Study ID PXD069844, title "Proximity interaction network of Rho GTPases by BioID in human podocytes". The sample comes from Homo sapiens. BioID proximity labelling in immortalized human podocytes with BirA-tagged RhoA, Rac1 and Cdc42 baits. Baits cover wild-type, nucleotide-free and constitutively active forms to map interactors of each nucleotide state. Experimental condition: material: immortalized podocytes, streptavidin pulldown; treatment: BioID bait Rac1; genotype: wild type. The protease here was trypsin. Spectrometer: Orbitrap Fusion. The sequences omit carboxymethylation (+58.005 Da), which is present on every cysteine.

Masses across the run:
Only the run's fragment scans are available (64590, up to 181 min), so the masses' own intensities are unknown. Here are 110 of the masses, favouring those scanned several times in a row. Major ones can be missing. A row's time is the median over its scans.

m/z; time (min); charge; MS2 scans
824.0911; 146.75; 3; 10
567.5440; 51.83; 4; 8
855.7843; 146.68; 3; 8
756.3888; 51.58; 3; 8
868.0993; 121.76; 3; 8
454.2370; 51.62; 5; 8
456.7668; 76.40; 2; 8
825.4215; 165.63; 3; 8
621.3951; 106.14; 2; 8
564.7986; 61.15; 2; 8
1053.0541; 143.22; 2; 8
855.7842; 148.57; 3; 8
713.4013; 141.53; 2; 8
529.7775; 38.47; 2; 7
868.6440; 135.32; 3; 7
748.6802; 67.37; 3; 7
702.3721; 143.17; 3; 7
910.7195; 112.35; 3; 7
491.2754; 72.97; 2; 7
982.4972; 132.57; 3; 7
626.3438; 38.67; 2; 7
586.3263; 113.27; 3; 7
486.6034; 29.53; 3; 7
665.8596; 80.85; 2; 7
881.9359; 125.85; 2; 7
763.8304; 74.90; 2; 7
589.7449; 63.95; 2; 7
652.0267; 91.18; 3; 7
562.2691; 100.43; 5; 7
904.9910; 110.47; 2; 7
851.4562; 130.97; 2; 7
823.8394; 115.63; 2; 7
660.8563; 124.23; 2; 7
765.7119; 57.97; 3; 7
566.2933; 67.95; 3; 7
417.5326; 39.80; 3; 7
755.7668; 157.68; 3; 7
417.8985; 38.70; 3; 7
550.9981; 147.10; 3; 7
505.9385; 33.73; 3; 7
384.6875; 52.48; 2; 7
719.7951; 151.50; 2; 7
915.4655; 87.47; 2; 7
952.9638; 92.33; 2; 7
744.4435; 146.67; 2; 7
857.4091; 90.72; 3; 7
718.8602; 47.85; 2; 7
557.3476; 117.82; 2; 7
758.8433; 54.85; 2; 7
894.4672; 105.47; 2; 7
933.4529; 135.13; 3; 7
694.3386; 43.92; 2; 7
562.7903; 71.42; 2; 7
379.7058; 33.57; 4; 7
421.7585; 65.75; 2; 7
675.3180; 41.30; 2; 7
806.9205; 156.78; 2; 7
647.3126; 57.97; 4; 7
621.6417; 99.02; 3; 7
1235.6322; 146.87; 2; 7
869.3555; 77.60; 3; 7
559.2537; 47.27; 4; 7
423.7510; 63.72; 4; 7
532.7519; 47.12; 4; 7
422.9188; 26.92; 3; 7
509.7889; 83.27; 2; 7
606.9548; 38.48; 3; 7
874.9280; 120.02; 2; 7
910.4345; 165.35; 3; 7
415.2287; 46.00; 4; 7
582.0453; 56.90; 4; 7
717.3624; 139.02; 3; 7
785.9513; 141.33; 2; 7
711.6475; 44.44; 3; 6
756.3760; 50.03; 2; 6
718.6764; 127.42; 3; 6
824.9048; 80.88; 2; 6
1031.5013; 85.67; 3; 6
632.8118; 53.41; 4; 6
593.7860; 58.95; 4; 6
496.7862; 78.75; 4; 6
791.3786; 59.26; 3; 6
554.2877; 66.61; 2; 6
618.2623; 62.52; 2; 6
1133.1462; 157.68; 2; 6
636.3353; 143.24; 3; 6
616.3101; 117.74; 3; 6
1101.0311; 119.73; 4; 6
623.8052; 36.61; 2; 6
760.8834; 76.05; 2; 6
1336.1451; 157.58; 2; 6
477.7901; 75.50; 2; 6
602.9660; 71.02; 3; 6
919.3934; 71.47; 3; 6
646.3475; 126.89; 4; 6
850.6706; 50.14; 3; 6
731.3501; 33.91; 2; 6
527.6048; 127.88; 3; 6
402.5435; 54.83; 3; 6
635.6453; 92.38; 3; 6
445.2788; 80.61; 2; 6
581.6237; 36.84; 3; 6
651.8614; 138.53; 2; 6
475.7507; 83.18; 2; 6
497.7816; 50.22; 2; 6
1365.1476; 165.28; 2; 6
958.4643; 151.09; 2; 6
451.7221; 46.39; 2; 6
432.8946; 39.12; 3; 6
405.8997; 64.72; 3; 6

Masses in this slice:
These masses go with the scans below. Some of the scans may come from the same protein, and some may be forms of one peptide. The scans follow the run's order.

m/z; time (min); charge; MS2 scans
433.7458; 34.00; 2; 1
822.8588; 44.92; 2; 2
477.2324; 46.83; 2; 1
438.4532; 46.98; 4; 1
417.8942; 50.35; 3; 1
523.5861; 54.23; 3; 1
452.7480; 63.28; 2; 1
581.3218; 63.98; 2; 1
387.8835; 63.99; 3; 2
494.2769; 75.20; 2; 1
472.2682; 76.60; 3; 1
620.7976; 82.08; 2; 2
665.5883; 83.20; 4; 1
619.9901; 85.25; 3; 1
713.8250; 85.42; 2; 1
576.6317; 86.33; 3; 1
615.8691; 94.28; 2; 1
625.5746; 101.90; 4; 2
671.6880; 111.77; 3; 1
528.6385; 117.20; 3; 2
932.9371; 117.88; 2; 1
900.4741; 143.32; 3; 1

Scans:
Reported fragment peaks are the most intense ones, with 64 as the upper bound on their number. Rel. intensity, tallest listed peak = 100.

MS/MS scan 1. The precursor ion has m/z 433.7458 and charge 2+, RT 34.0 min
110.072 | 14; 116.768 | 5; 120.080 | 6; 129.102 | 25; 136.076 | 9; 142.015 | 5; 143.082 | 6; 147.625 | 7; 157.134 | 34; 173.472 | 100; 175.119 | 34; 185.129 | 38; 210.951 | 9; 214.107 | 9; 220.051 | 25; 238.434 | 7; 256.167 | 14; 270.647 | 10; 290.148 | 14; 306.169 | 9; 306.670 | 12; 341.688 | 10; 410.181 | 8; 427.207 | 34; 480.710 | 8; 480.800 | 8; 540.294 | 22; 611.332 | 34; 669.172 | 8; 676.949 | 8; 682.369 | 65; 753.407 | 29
Ion assignments:
y1 +R: 175.119
y2 +D: 290.148
y3 +H: 427.207
y4 +I: 540.294
y4++: 270.647
y5 +A: 611.332
y5++: 306.169
y6 +A: 682.369
y6++: 341.688
y7 +A: 753.407
b2 +LA: 185.129
b3 +A: 256.167
y3-NH3: 410.181
a2: 157.134
int. AA: 143.082
imm(H): 110.072
What it could be:
#1 LAAAIHDR (0.99)
Source protein: Ankyrin repeat domain-containing protein 26 (ANKRD26, Q9UPS8)

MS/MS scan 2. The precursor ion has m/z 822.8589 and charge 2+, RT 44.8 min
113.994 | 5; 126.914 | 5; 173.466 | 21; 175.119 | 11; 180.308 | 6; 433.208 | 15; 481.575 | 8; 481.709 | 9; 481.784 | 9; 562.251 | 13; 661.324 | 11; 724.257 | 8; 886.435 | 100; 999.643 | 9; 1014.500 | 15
Ion assignments:
y1 +R: 175.119
y3 +EE: 433.208
y4 +E: 562.251
y5 +V: 661.324
y7 +PQ: 886.435
y8 +Q: 1014.500
What it could be:
#1 EGSENNQPQVEEER (0.90)
Source protein: Ankyrin repeat domain-containing protein 26 (ANKRD26, Q9UPS8)

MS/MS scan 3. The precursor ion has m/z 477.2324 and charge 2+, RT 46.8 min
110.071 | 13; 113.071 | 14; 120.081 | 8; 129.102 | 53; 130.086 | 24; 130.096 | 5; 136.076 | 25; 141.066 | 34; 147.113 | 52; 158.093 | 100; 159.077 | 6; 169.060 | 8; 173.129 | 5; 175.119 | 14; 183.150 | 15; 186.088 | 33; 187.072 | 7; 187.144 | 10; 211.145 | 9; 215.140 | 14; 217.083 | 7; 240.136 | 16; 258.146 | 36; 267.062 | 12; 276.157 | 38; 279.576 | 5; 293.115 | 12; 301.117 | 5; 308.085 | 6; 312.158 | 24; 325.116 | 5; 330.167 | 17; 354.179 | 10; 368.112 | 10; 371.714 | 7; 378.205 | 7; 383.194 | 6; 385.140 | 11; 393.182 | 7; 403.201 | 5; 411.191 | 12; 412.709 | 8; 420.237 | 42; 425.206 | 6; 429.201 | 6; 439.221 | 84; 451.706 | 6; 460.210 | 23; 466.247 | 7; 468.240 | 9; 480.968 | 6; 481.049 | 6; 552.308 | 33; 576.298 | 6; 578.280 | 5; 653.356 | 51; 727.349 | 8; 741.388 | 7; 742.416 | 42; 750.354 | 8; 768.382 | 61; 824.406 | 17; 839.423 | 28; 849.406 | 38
Ion assignments:
y1 +K: 147.113
y2 +E: 276.157
y3 +Y: 439.221
y4 +L: 552.308
y5 +T: 653.356
y6 +D: 768.382
y7 +A: 839.423
b2 +NA: 186.088
b3 +D: 301.117
y1-H2O: 129.102
y1-NH3: 130.086
y2-H2O: 258.146
b2-NH3: 169.060
b4-NH3: 385.140
a2: 158.093
int. AD-CO: 159.077
int. AD: 187.072
int. TL-CO: 187.144
int. TL: 215.140
int. DT: 217.083
int. YE: 293.115
int. DTL-H2O: 312.158
int. DTL: 330.167
int. TLY: 378.205
imm(Y): 136.076
What it could be:
#1 NADTLYEK (0.99)
Source protein: Ankyrin repeat domain-containing protein 26 (ANKRD26, Q9UPS8)

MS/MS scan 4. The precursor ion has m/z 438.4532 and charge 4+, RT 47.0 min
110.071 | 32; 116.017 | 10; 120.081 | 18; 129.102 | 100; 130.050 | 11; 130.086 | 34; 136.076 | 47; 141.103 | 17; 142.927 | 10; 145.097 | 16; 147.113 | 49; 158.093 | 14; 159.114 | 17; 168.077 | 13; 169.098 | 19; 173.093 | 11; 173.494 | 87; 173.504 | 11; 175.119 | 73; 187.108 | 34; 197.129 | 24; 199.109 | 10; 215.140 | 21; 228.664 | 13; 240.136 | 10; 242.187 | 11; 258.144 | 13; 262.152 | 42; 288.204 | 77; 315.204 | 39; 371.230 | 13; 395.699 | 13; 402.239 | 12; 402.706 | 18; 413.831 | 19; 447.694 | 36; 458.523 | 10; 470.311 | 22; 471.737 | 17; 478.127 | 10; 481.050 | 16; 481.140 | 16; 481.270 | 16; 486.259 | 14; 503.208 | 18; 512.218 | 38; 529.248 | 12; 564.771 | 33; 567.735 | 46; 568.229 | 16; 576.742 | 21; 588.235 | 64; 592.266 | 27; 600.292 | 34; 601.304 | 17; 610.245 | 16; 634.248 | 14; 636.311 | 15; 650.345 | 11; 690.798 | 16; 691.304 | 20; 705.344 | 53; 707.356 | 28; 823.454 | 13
Ion assignments:
y1 +R: 175.119
y2 +S: 262.152
y7++: 447.694
y8++ +E: 512.218
y9++ +E: 576.742
y10++ +D: 634.248
y11++ +I: 690.798
b2 +LK: 242.187
b3 +E: 371.230
y1-NH3: 158.093
y4-NH3: 503.208
y9-H2O++: 567.735
y9-NH3++: 568.229
int. KEID: 486.259
y11++ isotope: 691.304
What it could be:
#1 LKEIDEECRGEESR (0.99)
Source protein: Actin filament-associated protein 1-like 2 (AFAP1L2, Q8N4X5)

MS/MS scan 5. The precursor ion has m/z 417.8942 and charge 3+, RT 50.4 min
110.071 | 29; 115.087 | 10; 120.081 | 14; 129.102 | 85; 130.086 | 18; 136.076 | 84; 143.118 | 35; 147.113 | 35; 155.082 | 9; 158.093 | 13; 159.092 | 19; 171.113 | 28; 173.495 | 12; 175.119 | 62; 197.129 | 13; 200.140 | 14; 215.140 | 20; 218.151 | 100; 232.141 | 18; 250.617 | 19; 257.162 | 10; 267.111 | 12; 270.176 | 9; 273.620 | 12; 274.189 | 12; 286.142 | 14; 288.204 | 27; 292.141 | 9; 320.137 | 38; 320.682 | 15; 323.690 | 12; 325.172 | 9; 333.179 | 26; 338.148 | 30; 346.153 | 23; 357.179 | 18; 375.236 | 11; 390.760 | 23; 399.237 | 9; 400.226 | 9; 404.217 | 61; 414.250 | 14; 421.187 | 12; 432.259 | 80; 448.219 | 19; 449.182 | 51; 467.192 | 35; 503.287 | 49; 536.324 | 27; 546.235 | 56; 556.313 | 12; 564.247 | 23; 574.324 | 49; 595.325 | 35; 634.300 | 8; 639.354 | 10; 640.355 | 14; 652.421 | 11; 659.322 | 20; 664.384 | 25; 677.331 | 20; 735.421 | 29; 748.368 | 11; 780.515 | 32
Ion assignments:
y1 +R: 175.119
y2 +V: 274.189
y3 +T: 375.236
y4 +G: 432.259
y5 +Y: 595.325
b5: 556.313
y1-NH3: 158.093
y2-NH3: 257.162
y4-H2O: 414.250
b6-H2O: 639.354
int. NLE: 357.179
imm(Y): 136.076
What it could be:
#1 KNLEATYGTVR (0.99)
Source protein: Ankyrin repeat domain-containing protein 26 (ANKRD26, Q9UPS8)
Probable second peptide in the scan: EAHEPLAVADAK/3 at m/z 417.55, with y1 147.113, y2 218.151, y3 333.179, b3 338.148, y4 404.217, b4 467.192, y5 503.287, b5 564.247, y6 574.324, b6 677.331, b7 748.368

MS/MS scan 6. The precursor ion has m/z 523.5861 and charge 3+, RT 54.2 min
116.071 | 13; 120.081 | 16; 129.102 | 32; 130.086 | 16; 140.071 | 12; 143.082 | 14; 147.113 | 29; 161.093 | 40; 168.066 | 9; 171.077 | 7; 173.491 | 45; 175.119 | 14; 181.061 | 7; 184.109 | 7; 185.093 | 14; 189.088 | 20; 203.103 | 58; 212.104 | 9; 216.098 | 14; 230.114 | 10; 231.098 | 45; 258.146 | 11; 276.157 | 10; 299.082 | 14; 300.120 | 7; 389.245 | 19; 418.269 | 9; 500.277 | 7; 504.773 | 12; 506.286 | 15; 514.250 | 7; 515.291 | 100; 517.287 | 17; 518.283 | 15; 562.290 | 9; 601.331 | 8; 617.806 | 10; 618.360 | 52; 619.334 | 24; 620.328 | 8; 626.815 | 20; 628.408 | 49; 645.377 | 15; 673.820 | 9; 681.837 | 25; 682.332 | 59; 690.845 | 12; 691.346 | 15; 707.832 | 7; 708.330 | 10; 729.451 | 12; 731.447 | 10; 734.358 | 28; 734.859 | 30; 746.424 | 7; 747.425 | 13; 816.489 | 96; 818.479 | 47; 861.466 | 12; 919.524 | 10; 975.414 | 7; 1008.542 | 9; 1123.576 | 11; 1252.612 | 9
Ion assignments:
y1 +K: 147.113
y2 +E: 276.157
y3 +L: 389.245
y4 +E: 518.283
y5 +T: 619.334
y6 +K: 747.425
y7 +N: 861.466
y8 +F: 1008.542
y8++: 504.773
y9 +D: 1123.576
y9++: 562.290
y10 +E: 1252.612
y10++: 626.815
y11++ +Q: 690.845
y12++ +S: 734.358
b2 +TS: 189.088
y1-H2O: 129.102
y1-NH3: 130.086
y2-H2O: 258.146
y4-H2O: 500.277
y5-H2O: 601.331
y10-H2O++: 617.806
y11-H2O++: 681.837
y11-NH3++: 682.332
b2-H2O: 171.077
b3-NH3: 300.120
a2: 161.093
imm(F): 120.081
y11++ isotope: 691.346
y12++ isotope: 734.859
What it could be:
#1 TSQEDFNKTELEK (0.99)
Source protein: Ankyrin repeat domain-containing protein 26 (ANKRD26, Q9UPS8)

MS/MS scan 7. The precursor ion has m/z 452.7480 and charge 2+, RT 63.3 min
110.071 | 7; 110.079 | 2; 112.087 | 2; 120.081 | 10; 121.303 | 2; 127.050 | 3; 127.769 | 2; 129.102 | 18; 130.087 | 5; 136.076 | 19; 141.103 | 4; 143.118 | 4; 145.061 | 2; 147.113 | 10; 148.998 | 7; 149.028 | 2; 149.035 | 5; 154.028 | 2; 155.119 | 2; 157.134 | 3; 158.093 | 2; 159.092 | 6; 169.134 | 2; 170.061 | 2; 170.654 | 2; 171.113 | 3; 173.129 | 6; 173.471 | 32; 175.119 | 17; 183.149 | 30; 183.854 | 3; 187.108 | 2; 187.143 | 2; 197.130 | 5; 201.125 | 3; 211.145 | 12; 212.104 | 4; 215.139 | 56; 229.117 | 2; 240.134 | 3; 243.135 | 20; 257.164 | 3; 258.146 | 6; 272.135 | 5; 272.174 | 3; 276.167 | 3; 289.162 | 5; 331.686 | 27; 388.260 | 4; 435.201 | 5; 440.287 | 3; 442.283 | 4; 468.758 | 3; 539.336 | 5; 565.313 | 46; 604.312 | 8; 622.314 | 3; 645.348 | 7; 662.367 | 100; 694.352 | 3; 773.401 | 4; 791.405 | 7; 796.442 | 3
Ion assignments:
y1 +R: 175.119
y2 +N: 289.162
y4 +LY: 565.313
y5 +P: 662.367
y5++: 331.686
y6 +E: 791.405
b2 +LE: 243.135
y1-NH3: 158.093
y2-NH3: 272.135
y3-NH3: 435.201
y5-NH3: 645.348
y6-H2O: 773.401
a2: 215.139
int. PL-CO: 183.149
int. PL: 211.145
imm(R-NH3): 112.087
imm(Y): 136.076
What it could be:
#1 LEPLYNR (0.98)
Source protein: ATP-dependent RNA helicase DHX8 (DHX8, Q14562)

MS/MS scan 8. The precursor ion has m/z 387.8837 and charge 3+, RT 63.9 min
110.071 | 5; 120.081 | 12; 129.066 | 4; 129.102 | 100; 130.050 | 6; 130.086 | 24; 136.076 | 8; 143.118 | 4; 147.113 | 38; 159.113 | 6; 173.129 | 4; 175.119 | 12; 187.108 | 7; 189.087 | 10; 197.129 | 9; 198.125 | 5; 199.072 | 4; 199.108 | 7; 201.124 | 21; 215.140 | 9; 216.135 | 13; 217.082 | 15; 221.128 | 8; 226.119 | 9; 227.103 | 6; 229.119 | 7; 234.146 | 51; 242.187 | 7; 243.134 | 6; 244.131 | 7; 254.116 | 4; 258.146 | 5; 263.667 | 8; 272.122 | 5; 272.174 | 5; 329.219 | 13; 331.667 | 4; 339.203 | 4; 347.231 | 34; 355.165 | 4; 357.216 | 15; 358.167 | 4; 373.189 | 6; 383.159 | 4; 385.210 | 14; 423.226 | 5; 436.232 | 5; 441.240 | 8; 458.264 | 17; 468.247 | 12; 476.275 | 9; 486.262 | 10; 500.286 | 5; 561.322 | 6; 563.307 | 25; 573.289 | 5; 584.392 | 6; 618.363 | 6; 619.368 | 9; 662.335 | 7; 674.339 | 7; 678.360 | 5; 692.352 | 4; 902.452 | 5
Ion assignments:
y1 +K: 147.113
y2 +S: 234.146
y3 +L: 347.231
y4 +E: 476.275
y5 +S: 563.307
y6 +E: 692.352
b2 +IK: 242.187
b3 +D: 357.216
y1-H2O: 129.102
y1-NH3: 130.086
y2-H2O: 216.135
y4-H2O: 458.264
y6-H2O: 674.339
y8-H2O: 902.452
b3-H2O: 339.203
a3: 329.219
int. KDLE: 486.262
What it could be:
#1 IKDLESELSK (0.99)
Source protein: Ankyrin repeat domain-containing protein 26 (ANKRD26, Q9UPS8)

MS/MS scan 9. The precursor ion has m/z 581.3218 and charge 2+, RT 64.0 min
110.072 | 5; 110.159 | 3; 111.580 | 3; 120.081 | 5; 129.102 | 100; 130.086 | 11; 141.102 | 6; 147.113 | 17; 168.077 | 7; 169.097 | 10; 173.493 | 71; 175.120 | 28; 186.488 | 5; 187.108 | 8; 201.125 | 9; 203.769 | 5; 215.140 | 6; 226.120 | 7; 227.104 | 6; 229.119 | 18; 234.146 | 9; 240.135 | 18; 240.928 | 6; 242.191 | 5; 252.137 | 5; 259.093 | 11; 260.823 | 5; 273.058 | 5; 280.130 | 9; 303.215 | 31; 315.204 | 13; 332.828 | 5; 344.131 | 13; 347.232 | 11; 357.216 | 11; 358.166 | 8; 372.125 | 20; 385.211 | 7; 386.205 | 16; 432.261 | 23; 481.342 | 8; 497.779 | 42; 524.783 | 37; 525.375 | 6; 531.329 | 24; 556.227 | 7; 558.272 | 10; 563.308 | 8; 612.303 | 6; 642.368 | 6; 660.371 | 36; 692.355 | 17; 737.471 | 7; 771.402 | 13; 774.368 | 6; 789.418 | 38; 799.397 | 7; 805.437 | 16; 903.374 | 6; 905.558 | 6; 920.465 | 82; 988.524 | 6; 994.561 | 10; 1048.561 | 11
The same neutral mass as scan 8, at another charge and at about the same time. Recurring here: that scan's b2, b3, y1, y2, y3, y5 and y6.
Ion assignments:
y1 +K: 147.113
y2 +S: 234.146
y3 +L: 347.232
y5 +SE: 563.308
y6 +E: 692.355
y7 +L: 805.437
y8 +D: 920.465
y9 +K: 1048.561
y9++: 524.783
b2 +IK: 242.191
b3 +D: 357.216
y1-H2O: 129.102
y1-NH3: 130.086
int. DLE: 358.166
What it could be:
#1 IKDLESELSK (0.99)
Source protein: Ankyrin repeat domain-containing protein 26 (ANKRD26, Q9UPS8)

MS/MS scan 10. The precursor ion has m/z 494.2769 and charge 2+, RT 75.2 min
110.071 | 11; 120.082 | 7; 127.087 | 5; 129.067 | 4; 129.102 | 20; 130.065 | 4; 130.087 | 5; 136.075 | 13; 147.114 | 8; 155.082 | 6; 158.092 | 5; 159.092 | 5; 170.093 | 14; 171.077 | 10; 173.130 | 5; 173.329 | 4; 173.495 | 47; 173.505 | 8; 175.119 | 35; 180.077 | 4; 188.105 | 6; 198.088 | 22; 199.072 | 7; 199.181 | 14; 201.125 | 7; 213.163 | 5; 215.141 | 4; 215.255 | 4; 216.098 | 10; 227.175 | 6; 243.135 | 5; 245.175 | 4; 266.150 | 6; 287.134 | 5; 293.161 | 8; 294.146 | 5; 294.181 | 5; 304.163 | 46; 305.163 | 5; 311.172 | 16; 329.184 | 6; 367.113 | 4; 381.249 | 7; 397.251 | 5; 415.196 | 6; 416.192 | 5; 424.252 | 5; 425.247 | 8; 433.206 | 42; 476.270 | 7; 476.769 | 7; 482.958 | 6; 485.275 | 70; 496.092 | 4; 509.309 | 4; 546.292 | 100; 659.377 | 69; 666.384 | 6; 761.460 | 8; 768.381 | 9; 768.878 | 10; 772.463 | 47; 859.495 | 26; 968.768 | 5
Ion assignments:
y1 +R: 175.119
y2 +E: 304.163
y3 +E: 433.206
y4 +L: 546.292
y5 +L: 659.377
y6 +L: 772.463
y7 +S: 859.495
b2 +QS: 216.098
b3 +L: 329.184
y1-NH3: 158.092
y2-NH3: 287.134
y3-H2O: 415.196
b2-H2O: 198.088
b2-NH3: 199.072
b3-H2O: 311.172
b4-NH3: 425.247
b6-H2O: 666.384
a2: 188.105
p-H2O++: 485.275
int. SL-CO: 173.130
int. LL-CO: 199.181
int. SL: 201.125
int. LE-CO: 215.141
int. LL: 227.175
int. LE: 243.135
What it could be:
#1 QSLLLEER (0.99)
Source protein: Ankyrin repeat domain-containing protein 26 (ANKRD26, Q9UPS8)

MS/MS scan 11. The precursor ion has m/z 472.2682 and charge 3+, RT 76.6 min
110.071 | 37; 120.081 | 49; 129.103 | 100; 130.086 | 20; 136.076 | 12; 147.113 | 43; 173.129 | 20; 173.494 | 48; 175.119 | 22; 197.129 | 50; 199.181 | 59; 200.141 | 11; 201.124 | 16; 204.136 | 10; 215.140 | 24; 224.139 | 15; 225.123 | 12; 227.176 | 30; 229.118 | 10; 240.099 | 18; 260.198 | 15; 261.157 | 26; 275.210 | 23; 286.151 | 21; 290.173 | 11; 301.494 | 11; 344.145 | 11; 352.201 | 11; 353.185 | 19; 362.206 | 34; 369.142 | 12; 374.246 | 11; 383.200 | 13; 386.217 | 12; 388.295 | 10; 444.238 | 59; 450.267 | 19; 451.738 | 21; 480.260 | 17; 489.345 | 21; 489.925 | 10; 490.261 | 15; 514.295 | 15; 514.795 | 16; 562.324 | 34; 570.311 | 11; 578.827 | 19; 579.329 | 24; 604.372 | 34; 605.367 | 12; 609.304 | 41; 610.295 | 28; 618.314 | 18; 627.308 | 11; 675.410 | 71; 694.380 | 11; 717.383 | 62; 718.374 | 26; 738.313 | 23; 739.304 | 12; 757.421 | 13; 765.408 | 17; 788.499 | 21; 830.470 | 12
Ion assignments:
y1 +K: 147.113
y2 +K: 275.210
y3 +L: 388.295
y4 +T: 489.345
y5 +D: 604.372
y6 +A: 675.410
y7 +L: 788.499
b5: 627.308
y1-H2O: 129.103
y1-NH3: 130.086
y8-H2O++: 450.267
y9-H2O++: 514.295
y9-NH3++: 514.795
y10-NH3++: 578.827
b2-H2O: 224.139
b2-NH3: 225.123
b3-H2O: 352.201
b3-NH3: 353.185
b4-H2O: 480.260
b5-H2O: 609.304
b5-NH3: 610.295
y10-NH3++ isotope: 579.329
What it could be:
#1 QLQQELADTLKK (0.99)
Source protein: Ankyrin repeat domain-containing protein 26 (ANKRD26, Q9UPS8)

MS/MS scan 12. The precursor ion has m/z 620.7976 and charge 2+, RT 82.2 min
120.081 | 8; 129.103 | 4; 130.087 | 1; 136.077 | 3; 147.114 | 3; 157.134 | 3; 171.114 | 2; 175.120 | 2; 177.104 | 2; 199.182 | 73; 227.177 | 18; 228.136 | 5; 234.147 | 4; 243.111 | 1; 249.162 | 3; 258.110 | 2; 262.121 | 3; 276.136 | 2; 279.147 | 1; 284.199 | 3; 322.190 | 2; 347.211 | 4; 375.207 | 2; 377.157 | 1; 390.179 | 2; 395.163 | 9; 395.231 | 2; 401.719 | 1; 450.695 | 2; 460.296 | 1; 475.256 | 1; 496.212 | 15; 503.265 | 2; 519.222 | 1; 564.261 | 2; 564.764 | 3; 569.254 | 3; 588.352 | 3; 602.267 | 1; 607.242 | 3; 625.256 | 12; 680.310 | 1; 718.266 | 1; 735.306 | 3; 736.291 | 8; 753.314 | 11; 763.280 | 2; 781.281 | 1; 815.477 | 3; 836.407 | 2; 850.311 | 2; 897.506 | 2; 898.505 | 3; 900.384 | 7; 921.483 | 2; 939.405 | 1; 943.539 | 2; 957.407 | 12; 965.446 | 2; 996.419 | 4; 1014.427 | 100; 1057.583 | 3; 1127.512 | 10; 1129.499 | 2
Ion assignments:
y1 +K: 147.114
y2 +S: 234.147
y3 +C: 395.163
y4 +T: 496.212
y5 +E: 625.256
y6 +Q: 753.314
y6++: 377.157
y7 +F: 900.384
y7++: 450.695
y8 +G: 957.407
y9 +G: 1014.427
y10 +L: 1127.512
y10++: 564.261
b2 +LL: 227.177
b3 +G: 284.199
y1-H2O: 129.103
y1-NH3: 130.087
y5-H2O: 607.242
y6-H2O: 735.306
y6-NH3: 736.291
y9-H2O: 996.419
a2: 199.182
int. LG: 171.114
int. LGG: 228.136
int. QE: 258.110
int. GGF: 262.121
int. FQ: 276.136
int. LGGF: 375.207
int. GGFQ: 390.179
imm(F): 120.081
What it could be:
#1 LLGGFQETCSK (0.99)
Source protein: Guanine nucleotide-binding protein-like 3 (GNL3, Q9BVP2)

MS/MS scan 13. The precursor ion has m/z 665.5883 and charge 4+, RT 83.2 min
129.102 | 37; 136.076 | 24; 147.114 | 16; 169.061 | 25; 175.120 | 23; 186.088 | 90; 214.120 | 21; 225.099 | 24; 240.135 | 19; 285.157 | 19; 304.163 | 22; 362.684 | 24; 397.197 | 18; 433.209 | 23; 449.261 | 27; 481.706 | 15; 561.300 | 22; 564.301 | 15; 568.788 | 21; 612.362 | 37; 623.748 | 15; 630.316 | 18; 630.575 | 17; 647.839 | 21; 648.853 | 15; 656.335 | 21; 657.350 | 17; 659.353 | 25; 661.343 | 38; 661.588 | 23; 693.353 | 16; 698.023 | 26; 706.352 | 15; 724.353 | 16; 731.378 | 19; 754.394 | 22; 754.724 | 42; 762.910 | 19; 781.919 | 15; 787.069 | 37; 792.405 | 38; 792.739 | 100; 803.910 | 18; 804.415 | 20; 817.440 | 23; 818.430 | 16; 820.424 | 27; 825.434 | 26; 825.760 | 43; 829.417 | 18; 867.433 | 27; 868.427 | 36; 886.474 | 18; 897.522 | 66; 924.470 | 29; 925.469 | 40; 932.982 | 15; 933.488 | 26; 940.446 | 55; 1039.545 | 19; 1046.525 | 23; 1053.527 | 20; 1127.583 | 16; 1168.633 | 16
Ion assignments:
y1 +R: 175.120
y2 +E: 304.163
y3 +E: 433.209
y4 +K: 561.300
y5 +Y: 724.353
y5++: 362.684
y7 +SE: 940.446
y8 +I: 1053.527
y10++ +QL: 647.839
y15++: 924.470
y16+++ +K: 659.353
y19+++ +AVD: 754.394
y20+++ +N: 792.405
y21+++ +V: 825.434
b2 +AN: 186.088
b3 +V: 285.157
b15++: 803.910
y5-H2O: 706.352
b2-NH3: 169.061
p-NH3++++: 661.343
imm(Y): 136.076
p-NH3++++ isotope: 661.588
y19+++ isotope: 754.724
y20+++ isotope: 792.739
b15++ isotope: 804.415
What it could be:
#1 ANVNAVDKLESSHQLISEYKEER (0.99)
Source protein: Ankyrin repeat domain-containing protein 26 (ANKRD26, Q9UPS8)

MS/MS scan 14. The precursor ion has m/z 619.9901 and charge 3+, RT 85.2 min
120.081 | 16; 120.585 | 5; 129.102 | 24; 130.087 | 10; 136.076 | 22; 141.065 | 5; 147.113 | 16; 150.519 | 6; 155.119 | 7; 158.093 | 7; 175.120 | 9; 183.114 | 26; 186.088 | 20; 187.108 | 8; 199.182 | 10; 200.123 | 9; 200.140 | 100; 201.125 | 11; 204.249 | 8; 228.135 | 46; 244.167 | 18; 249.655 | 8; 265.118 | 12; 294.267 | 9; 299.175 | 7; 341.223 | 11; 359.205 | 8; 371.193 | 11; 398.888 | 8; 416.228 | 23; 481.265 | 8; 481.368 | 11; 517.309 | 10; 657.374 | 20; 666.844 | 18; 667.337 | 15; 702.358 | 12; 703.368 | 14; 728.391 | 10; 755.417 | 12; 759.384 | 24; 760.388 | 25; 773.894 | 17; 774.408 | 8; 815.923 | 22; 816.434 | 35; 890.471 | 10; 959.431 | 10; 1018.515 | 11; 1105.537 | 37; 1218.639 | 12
Ion assignments:
y1 +K: 147.113
y4 +EQL: 517.309
y8: 1018.515
y9 +S: 1105.537
y10 +L: 1218.639
y11++ +N: 666.844
y12++ +A: 702.358
y13++ +N: 759.384
y14++ +L: 815.923
b2 +NL: 228.135
b3 +L: 341.223
y1-H2O: 129.102
y1-NH3: 130.087
a2: 200.140
int. LNA: 299.175
int. EQL: 371.193
What it could be:
#1 NLLNANLSEDEKEQLK (0.99)
Source protein: Ankyrin repeat domain-containing protein 26 (ANKRD26, Q9UPS8)

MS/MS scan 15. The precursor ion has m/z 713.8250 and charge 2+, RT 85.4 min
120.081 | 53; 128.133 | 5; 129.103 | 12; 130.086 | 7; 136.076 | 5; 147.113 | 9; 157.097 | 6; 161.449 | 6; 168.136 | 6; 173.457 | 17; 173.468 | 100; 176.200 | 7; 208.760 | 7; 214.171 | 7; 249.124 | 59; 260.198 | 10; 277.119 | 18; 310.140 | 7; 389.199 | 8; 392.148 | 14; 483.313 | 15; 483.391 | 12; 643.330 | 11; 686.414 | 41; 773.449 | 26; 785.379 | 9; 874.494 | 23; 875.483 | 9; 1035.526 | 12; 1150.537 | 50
Ion assignments:
y1 +K: 147.113
y2 +I: 260.198
y6: 686.414
y7 +S: 773.449
y8 +T: 874.494
y10 +DC: 1150.537
b2 +FE: 277.119
b3 +D: 392.148
y1-H2O: 129.103
y1-NH3: 130.086
a2: 249.124
imm(F): 120.081
What it could be:
#1 FEDCTSPETVIK (0.99)
Source protein: ATP-dependent RNA helicase DHX8 (DHX8, Q14562)

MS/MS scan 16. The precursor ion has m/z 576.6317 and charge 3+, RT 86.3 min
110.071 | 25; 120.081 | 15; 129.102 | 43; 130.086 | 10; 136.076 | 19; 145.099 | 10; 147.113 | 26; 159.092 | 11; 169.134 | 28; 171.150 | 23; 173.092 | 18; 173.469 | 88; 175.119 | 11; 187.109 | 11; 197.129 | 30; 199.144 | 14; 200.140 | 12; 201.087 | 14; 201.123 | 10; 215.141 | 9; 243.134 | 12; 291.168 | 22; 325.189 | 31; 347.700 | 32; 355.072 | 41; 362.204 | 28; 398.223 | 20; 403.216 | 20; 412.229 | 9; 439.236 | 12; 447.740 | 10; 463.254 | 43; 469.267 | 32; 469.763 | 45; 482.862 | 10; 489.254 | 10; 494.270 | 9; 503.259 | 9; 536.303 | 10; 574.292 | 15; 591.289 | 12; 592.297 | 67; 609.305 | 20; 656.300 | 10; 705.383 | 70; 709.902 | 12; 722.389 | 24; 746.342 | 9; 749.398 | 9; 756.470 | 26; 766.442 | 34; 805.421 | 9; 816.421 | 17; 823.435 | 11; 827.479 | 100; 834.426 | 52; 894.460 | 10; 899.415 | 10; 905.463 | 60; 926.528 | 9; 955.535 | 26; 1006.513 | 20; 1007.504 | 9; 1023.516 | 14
Ion assignments:
y1 +K: 147.113
y3 +GS: 291.168
y4 +A: 362.204
y5 +T: 463.254
y6 +E: 592.297
y7 +L: 705.383
y8 +E: 834.426
y9 +A: 905.463
y10 +T: 1006.513
b4: 494.270
b5 +D: 609.305
b6 +L: 722.389
b7 +T: 823.435
b8++ +A: 447.740
b9 +E: 1023.516
y1-H2O: 129.102
y1-NH3: 130.086
y4-NH3++: 173.092
y6-H2O: 574.292
y8-H2O: 816.421
b5-H2O: 591.289
b7-H2O: 805.421
b7-H2O++: 403.216
b9-H2O++: 503.259
int. LT-H2O: 197.129
int. AE: 201.087
int. LT: 215.141
int. EL: 243.134
imm(H): 110.071
What it could be:
#1 HKIDDLTAELETAGSK (0.99)
Source protein: Ankyrin repeat domain-containing protein 26 (ANKRD26, Q9UPS8)

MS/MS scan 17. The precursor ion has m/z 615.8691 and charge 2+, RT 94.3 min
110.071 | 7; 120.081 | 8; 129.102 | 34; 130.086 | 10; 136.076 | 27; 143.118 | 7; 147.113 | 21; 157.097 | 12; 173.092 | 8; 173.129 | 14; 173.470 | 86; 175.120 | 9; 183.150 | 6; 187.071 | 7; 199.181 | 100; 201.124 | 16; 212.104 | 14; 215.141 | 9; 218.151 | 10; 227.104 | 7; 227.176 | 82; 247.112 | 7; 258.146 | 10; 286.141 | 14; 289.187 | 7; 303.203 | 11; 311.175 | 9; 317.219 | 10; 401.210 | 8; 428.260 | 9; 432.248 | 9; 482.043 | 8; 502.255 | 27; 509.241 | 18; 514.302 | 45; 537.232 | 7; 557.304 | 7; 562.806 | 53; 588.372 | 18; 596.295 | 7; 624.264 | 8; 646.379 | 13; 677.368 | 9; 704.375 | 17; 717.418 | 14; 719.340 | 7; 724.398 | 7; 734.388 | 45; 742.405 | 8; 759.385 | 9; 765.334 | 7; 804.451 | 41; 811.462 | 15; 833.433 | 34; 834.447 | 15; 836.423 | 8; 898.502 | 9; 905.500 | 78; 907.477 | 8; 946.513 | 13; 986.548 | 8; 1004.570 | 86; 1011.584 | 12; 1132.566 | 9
Ion assignments:
y1 +K: 147.113
y3 +AV: 317.219
y4 +D: 432.248
y6 +TL: 646.379
y7 +A: 717.418
y8 +S: 804.451
y9 +T: 905.500
y10 +V: 1004.570
b2 +LI: 227.176
y1-H2O: 129.102
y1-NH3: 130.086
y10-H2O: 986.548
a2: 199.181
int. DAV: 286.141
What it could be:
#1 LIVTSATLDAVK (0.98)
Source protein: ATP-dependent RNA helicase DHX8 (DHX8, Q14562)

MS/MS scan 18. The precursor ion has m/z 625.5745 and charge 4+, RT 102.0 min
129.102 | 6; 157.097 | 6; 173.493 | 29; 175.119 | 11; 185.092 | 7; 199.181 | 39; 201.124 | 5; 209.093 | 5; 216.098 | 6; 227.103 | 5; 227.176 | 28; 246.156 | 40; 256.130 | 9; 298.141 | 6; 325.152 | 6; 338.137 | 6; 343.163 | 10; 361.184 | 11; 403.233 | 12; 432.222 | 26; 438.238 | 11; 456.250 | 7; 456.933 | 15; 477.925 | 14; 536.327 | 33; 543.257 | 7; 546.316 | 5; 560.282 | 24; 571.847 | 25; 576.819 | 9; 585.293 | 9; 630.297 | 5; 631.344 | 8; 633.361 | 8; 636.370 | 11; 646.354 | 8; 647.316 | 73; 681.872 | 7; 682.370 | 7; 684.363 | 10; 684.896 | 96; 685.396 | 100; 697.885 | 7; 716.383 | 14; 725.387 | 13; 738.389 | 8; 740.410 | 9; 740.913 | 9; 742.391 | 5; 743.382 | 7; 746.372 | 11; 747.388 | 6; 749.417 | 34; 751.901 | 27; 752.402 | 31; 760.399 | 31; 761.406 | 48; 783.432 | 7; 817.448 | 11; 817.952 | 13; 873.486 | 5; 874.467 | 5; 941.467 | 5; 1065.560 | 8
Ion assignments: -
What it could be: unidentified

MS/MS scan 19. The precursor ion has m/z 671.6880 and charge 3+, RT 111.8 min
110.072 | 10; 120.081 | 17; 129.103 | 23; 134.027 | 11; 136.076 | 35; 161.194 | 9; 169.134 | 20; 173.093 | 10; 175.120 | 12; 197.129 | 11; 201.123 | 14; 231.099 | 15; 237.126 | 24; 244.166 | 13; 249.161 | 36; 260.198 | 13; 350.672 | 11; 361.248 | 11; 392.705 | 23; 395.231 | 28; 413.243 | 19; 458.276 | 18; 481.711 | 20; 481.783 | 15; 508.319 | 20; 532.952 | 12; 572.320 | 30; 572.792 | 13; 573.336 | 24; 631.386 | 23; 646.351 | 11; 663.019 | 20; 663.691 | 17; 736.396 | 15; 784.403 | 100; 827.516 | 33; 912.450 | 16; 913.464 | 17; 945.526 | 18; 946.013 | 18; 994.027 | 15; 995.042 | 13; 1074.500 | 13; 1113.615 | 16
Ion assignments:
y1 +R: 175.120
y4 +PSV: 458.276
y5 +N: 572.320
y7 +PD: 784.403
y7++: 392.705
y8 +Q: 912.450
b5: 631.386
b7 +PV: 827.516
imm(F): 120.081
What it could be:
#1 LKELFPVLCQPDNPSVR (0.90)
Source protein: ATP-dependent RNA helicase DHX8 (DHX8, Q14562)

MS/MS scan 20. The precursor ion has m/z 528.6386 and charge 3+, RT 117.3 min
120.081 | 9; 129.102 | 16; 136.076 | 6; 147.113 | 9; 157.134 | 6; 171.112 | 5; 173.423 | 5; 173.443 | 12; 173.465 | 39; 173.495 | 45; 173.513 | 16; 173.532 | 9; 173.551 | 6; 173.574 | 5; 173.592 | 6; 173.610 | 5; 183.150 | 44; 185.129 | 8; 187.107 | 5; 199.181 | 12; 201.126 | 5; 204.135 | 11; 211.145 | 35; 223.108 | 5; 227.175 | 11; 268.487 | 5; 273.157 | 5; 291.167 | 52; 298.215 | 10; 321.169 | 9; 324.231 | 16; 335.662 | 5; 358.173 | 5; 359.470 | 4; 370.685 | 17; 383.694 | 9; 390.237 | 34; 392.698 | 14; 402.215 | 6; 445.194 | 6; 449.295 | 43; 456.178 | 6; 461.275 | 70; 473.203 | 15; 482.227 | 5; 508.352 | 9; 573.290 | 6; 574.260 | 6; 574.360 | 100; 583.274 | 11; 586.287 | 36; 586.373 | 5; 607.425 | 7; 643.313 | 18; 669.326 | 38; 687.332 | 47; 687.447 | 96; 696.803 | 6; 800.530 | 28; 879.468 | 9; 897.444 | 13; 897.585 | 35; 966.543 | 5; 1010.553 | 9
Ion assignments:
y1 +K: 147.113
y2 +G: 204.135
y3 +S: 291.167
y4 +V: 390.237
y5 +A: 461.275
y6 +L: 574.360
y7 +L: 687.447
y8 +L: 800.530
y9 +P: 897.585
y9++: 449.295
b3 +NKD: 358.173
b4 +D: 473.203
b5 +L: 586.287
b6 +T: 687.332
b7++ +P: 392.698
b9 +LL: 1010.553
y1-H2O: 129.102
y2-NH3: 187.107
y3-H2O: 273.157
b4-NH3: 456.178
b6-H2O: 669.326
b6-NH3++: 335.662
b7-H2O++: 383.694
b8-H2O: 879.468
int. LA-CO: 157.134
int. AV: 171.112
int. PL-CO: 183.150
int. LA: 185.129
int. LL-CO: 199.181
int. PL: 211.145
int. LL: 227.175
int. LLA: 298.215
int. PLL: 324.231
int. DDLT: 445.194
int. PLLLA: 508.352
int. PLLLAV: 607.425
What it could be:
#1 NKDDLTPLLLAVSGK (0.99)
Source protein: Ankyrin repeat domain-containing protein 26 (ANKRD26, Q9UPS8)

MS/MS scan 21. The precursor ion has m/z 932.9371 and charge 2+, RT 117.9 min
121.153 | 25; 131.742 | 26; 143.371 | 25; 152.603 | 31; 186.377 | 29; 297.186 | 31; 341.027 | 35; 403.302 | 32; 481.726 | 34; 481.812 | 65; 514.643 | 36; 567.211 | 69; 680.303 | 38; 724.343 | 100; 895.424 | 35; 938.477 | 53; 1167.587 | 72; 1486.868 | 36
Ion assignments:
y6: 724.343
y8 +TI: 938.477
y10 +TQ: 1167.587
b5-H2O: 567.211
What it could be:
#1 [Gln->pyro-Glu]-QNEETLTQTISQYNGR (0.60)
Source protein: Ankyrin repeat domain-containing protein 26 (ANKRD26, Q9UPS8), if the peptide is right

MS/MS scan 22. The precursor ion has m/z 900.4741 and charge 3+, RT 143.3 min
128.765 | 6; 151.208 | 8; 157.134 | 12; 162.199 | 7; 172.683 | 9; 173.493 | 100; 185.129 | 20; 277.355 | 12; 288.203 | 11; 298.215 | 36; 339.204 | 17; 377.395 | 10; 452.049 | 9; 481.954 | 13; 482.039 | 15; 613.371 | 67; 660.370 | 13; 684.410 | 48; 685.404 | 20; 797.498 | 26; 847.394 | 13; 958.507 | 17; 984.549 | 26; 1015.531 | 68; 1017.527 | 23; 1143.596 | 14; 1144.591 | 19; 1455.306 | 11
Ion assignments:
y2 +LR: 288.203
y5 +PVE: 613.371
y6 +A: 684.410
y7 +I: 797.498
y8 +C: 958.507
y9 +G: 1015.531
y10 +Q: 1143.596
b2 +AI: 185.129
b3 +L: 298.215
b6 +FSQ: 660.370
a2: 157.134
int. QPL: 339.204
y10 isotope: 1144.591
What it could be:
#1 AILFSQPLQITDTQQGCIAPVELR (0.90)
Source protein: NHL repeat-containing protein 2 (NHLRC2, Q8NBF2)

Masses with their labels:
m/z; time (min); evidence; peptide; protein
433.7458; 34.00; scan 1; LAAAIHDR; ANKRD26
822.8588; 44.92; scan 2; EGSENNQPQVEEER; ANKRD26
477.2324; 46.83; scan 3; NADTLYEK; ANKRD26
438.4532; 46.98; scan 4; LKEIDEECRGEESR; AFAP1L2
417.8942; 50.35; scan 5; KNLEATYGTVR; ANKRD26
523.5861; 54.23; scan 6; TSQEDFNKTELEK; ANKRD26
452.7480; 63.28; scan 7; LEPLYNR; DHX8
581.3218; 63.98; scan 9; IKDLESELSK; ANKRD26
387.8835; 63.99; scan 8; IKDLESELSK; ANKRD26
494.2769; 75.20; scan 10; QSLLLEER; ANKRD26
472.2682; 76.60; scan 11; QLQQELADTLKK; ANKRD26
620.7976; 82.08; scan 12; LLGGFQETCSK; GNL3
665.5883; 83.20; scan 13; ANVNAVDKLESSHQLISEYKEER; ANKRD26
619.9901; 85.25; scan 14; NLLNANLSEDEKEQLK; ANKRD26
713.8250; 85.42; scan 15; FEDCTSPETVIK; DHX8
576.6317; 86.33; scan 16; HKIDDLTAELETAGSK; ANKRD26
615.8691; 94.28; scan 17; LIVTSATLDAVK; DHX8
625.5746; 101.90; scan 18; unassigned; -
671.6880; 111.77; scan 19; LKELFPVLCQPDNPSVR; DHX8
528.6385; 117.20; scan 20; NKDDLTPLLLAVSGK; ANKRD26
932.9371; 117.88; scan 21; [Gln->pyro-Glu]-QNEETLTQTISQYNGR (uncertain); ANKRD26, if the peptide is right
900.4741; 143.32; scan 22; AILFSQPLQITDTQQGCIAPVELR; NHLRC2

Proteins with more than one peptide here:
- Scans 1, 2, 3, 5, 6, 8, 9, 10, 11, 13, 14, 16 and 20: 12 peptides of Ankyrin repeat domain-containing protein 26 (ANKRD26, Q9UPS8). These scans cover residues 176-190, 203-225, 290-300, 537-550, 804-811, 1013-1020, 1185-1192, 1223-1234, 1318-1333, 1404-1419, 1530-1539 and 1542-1554 of its 1710 residues. Scan 21 may belong here too.
- Scans 7, 15, 17 and 19: 4 peptides of ATP-dependent RNA helicase DHX8 (DHX8, Q14562). These scans cover residues 115-131, 648-659, 713-724 and 1198-1204 of its 1220 residues.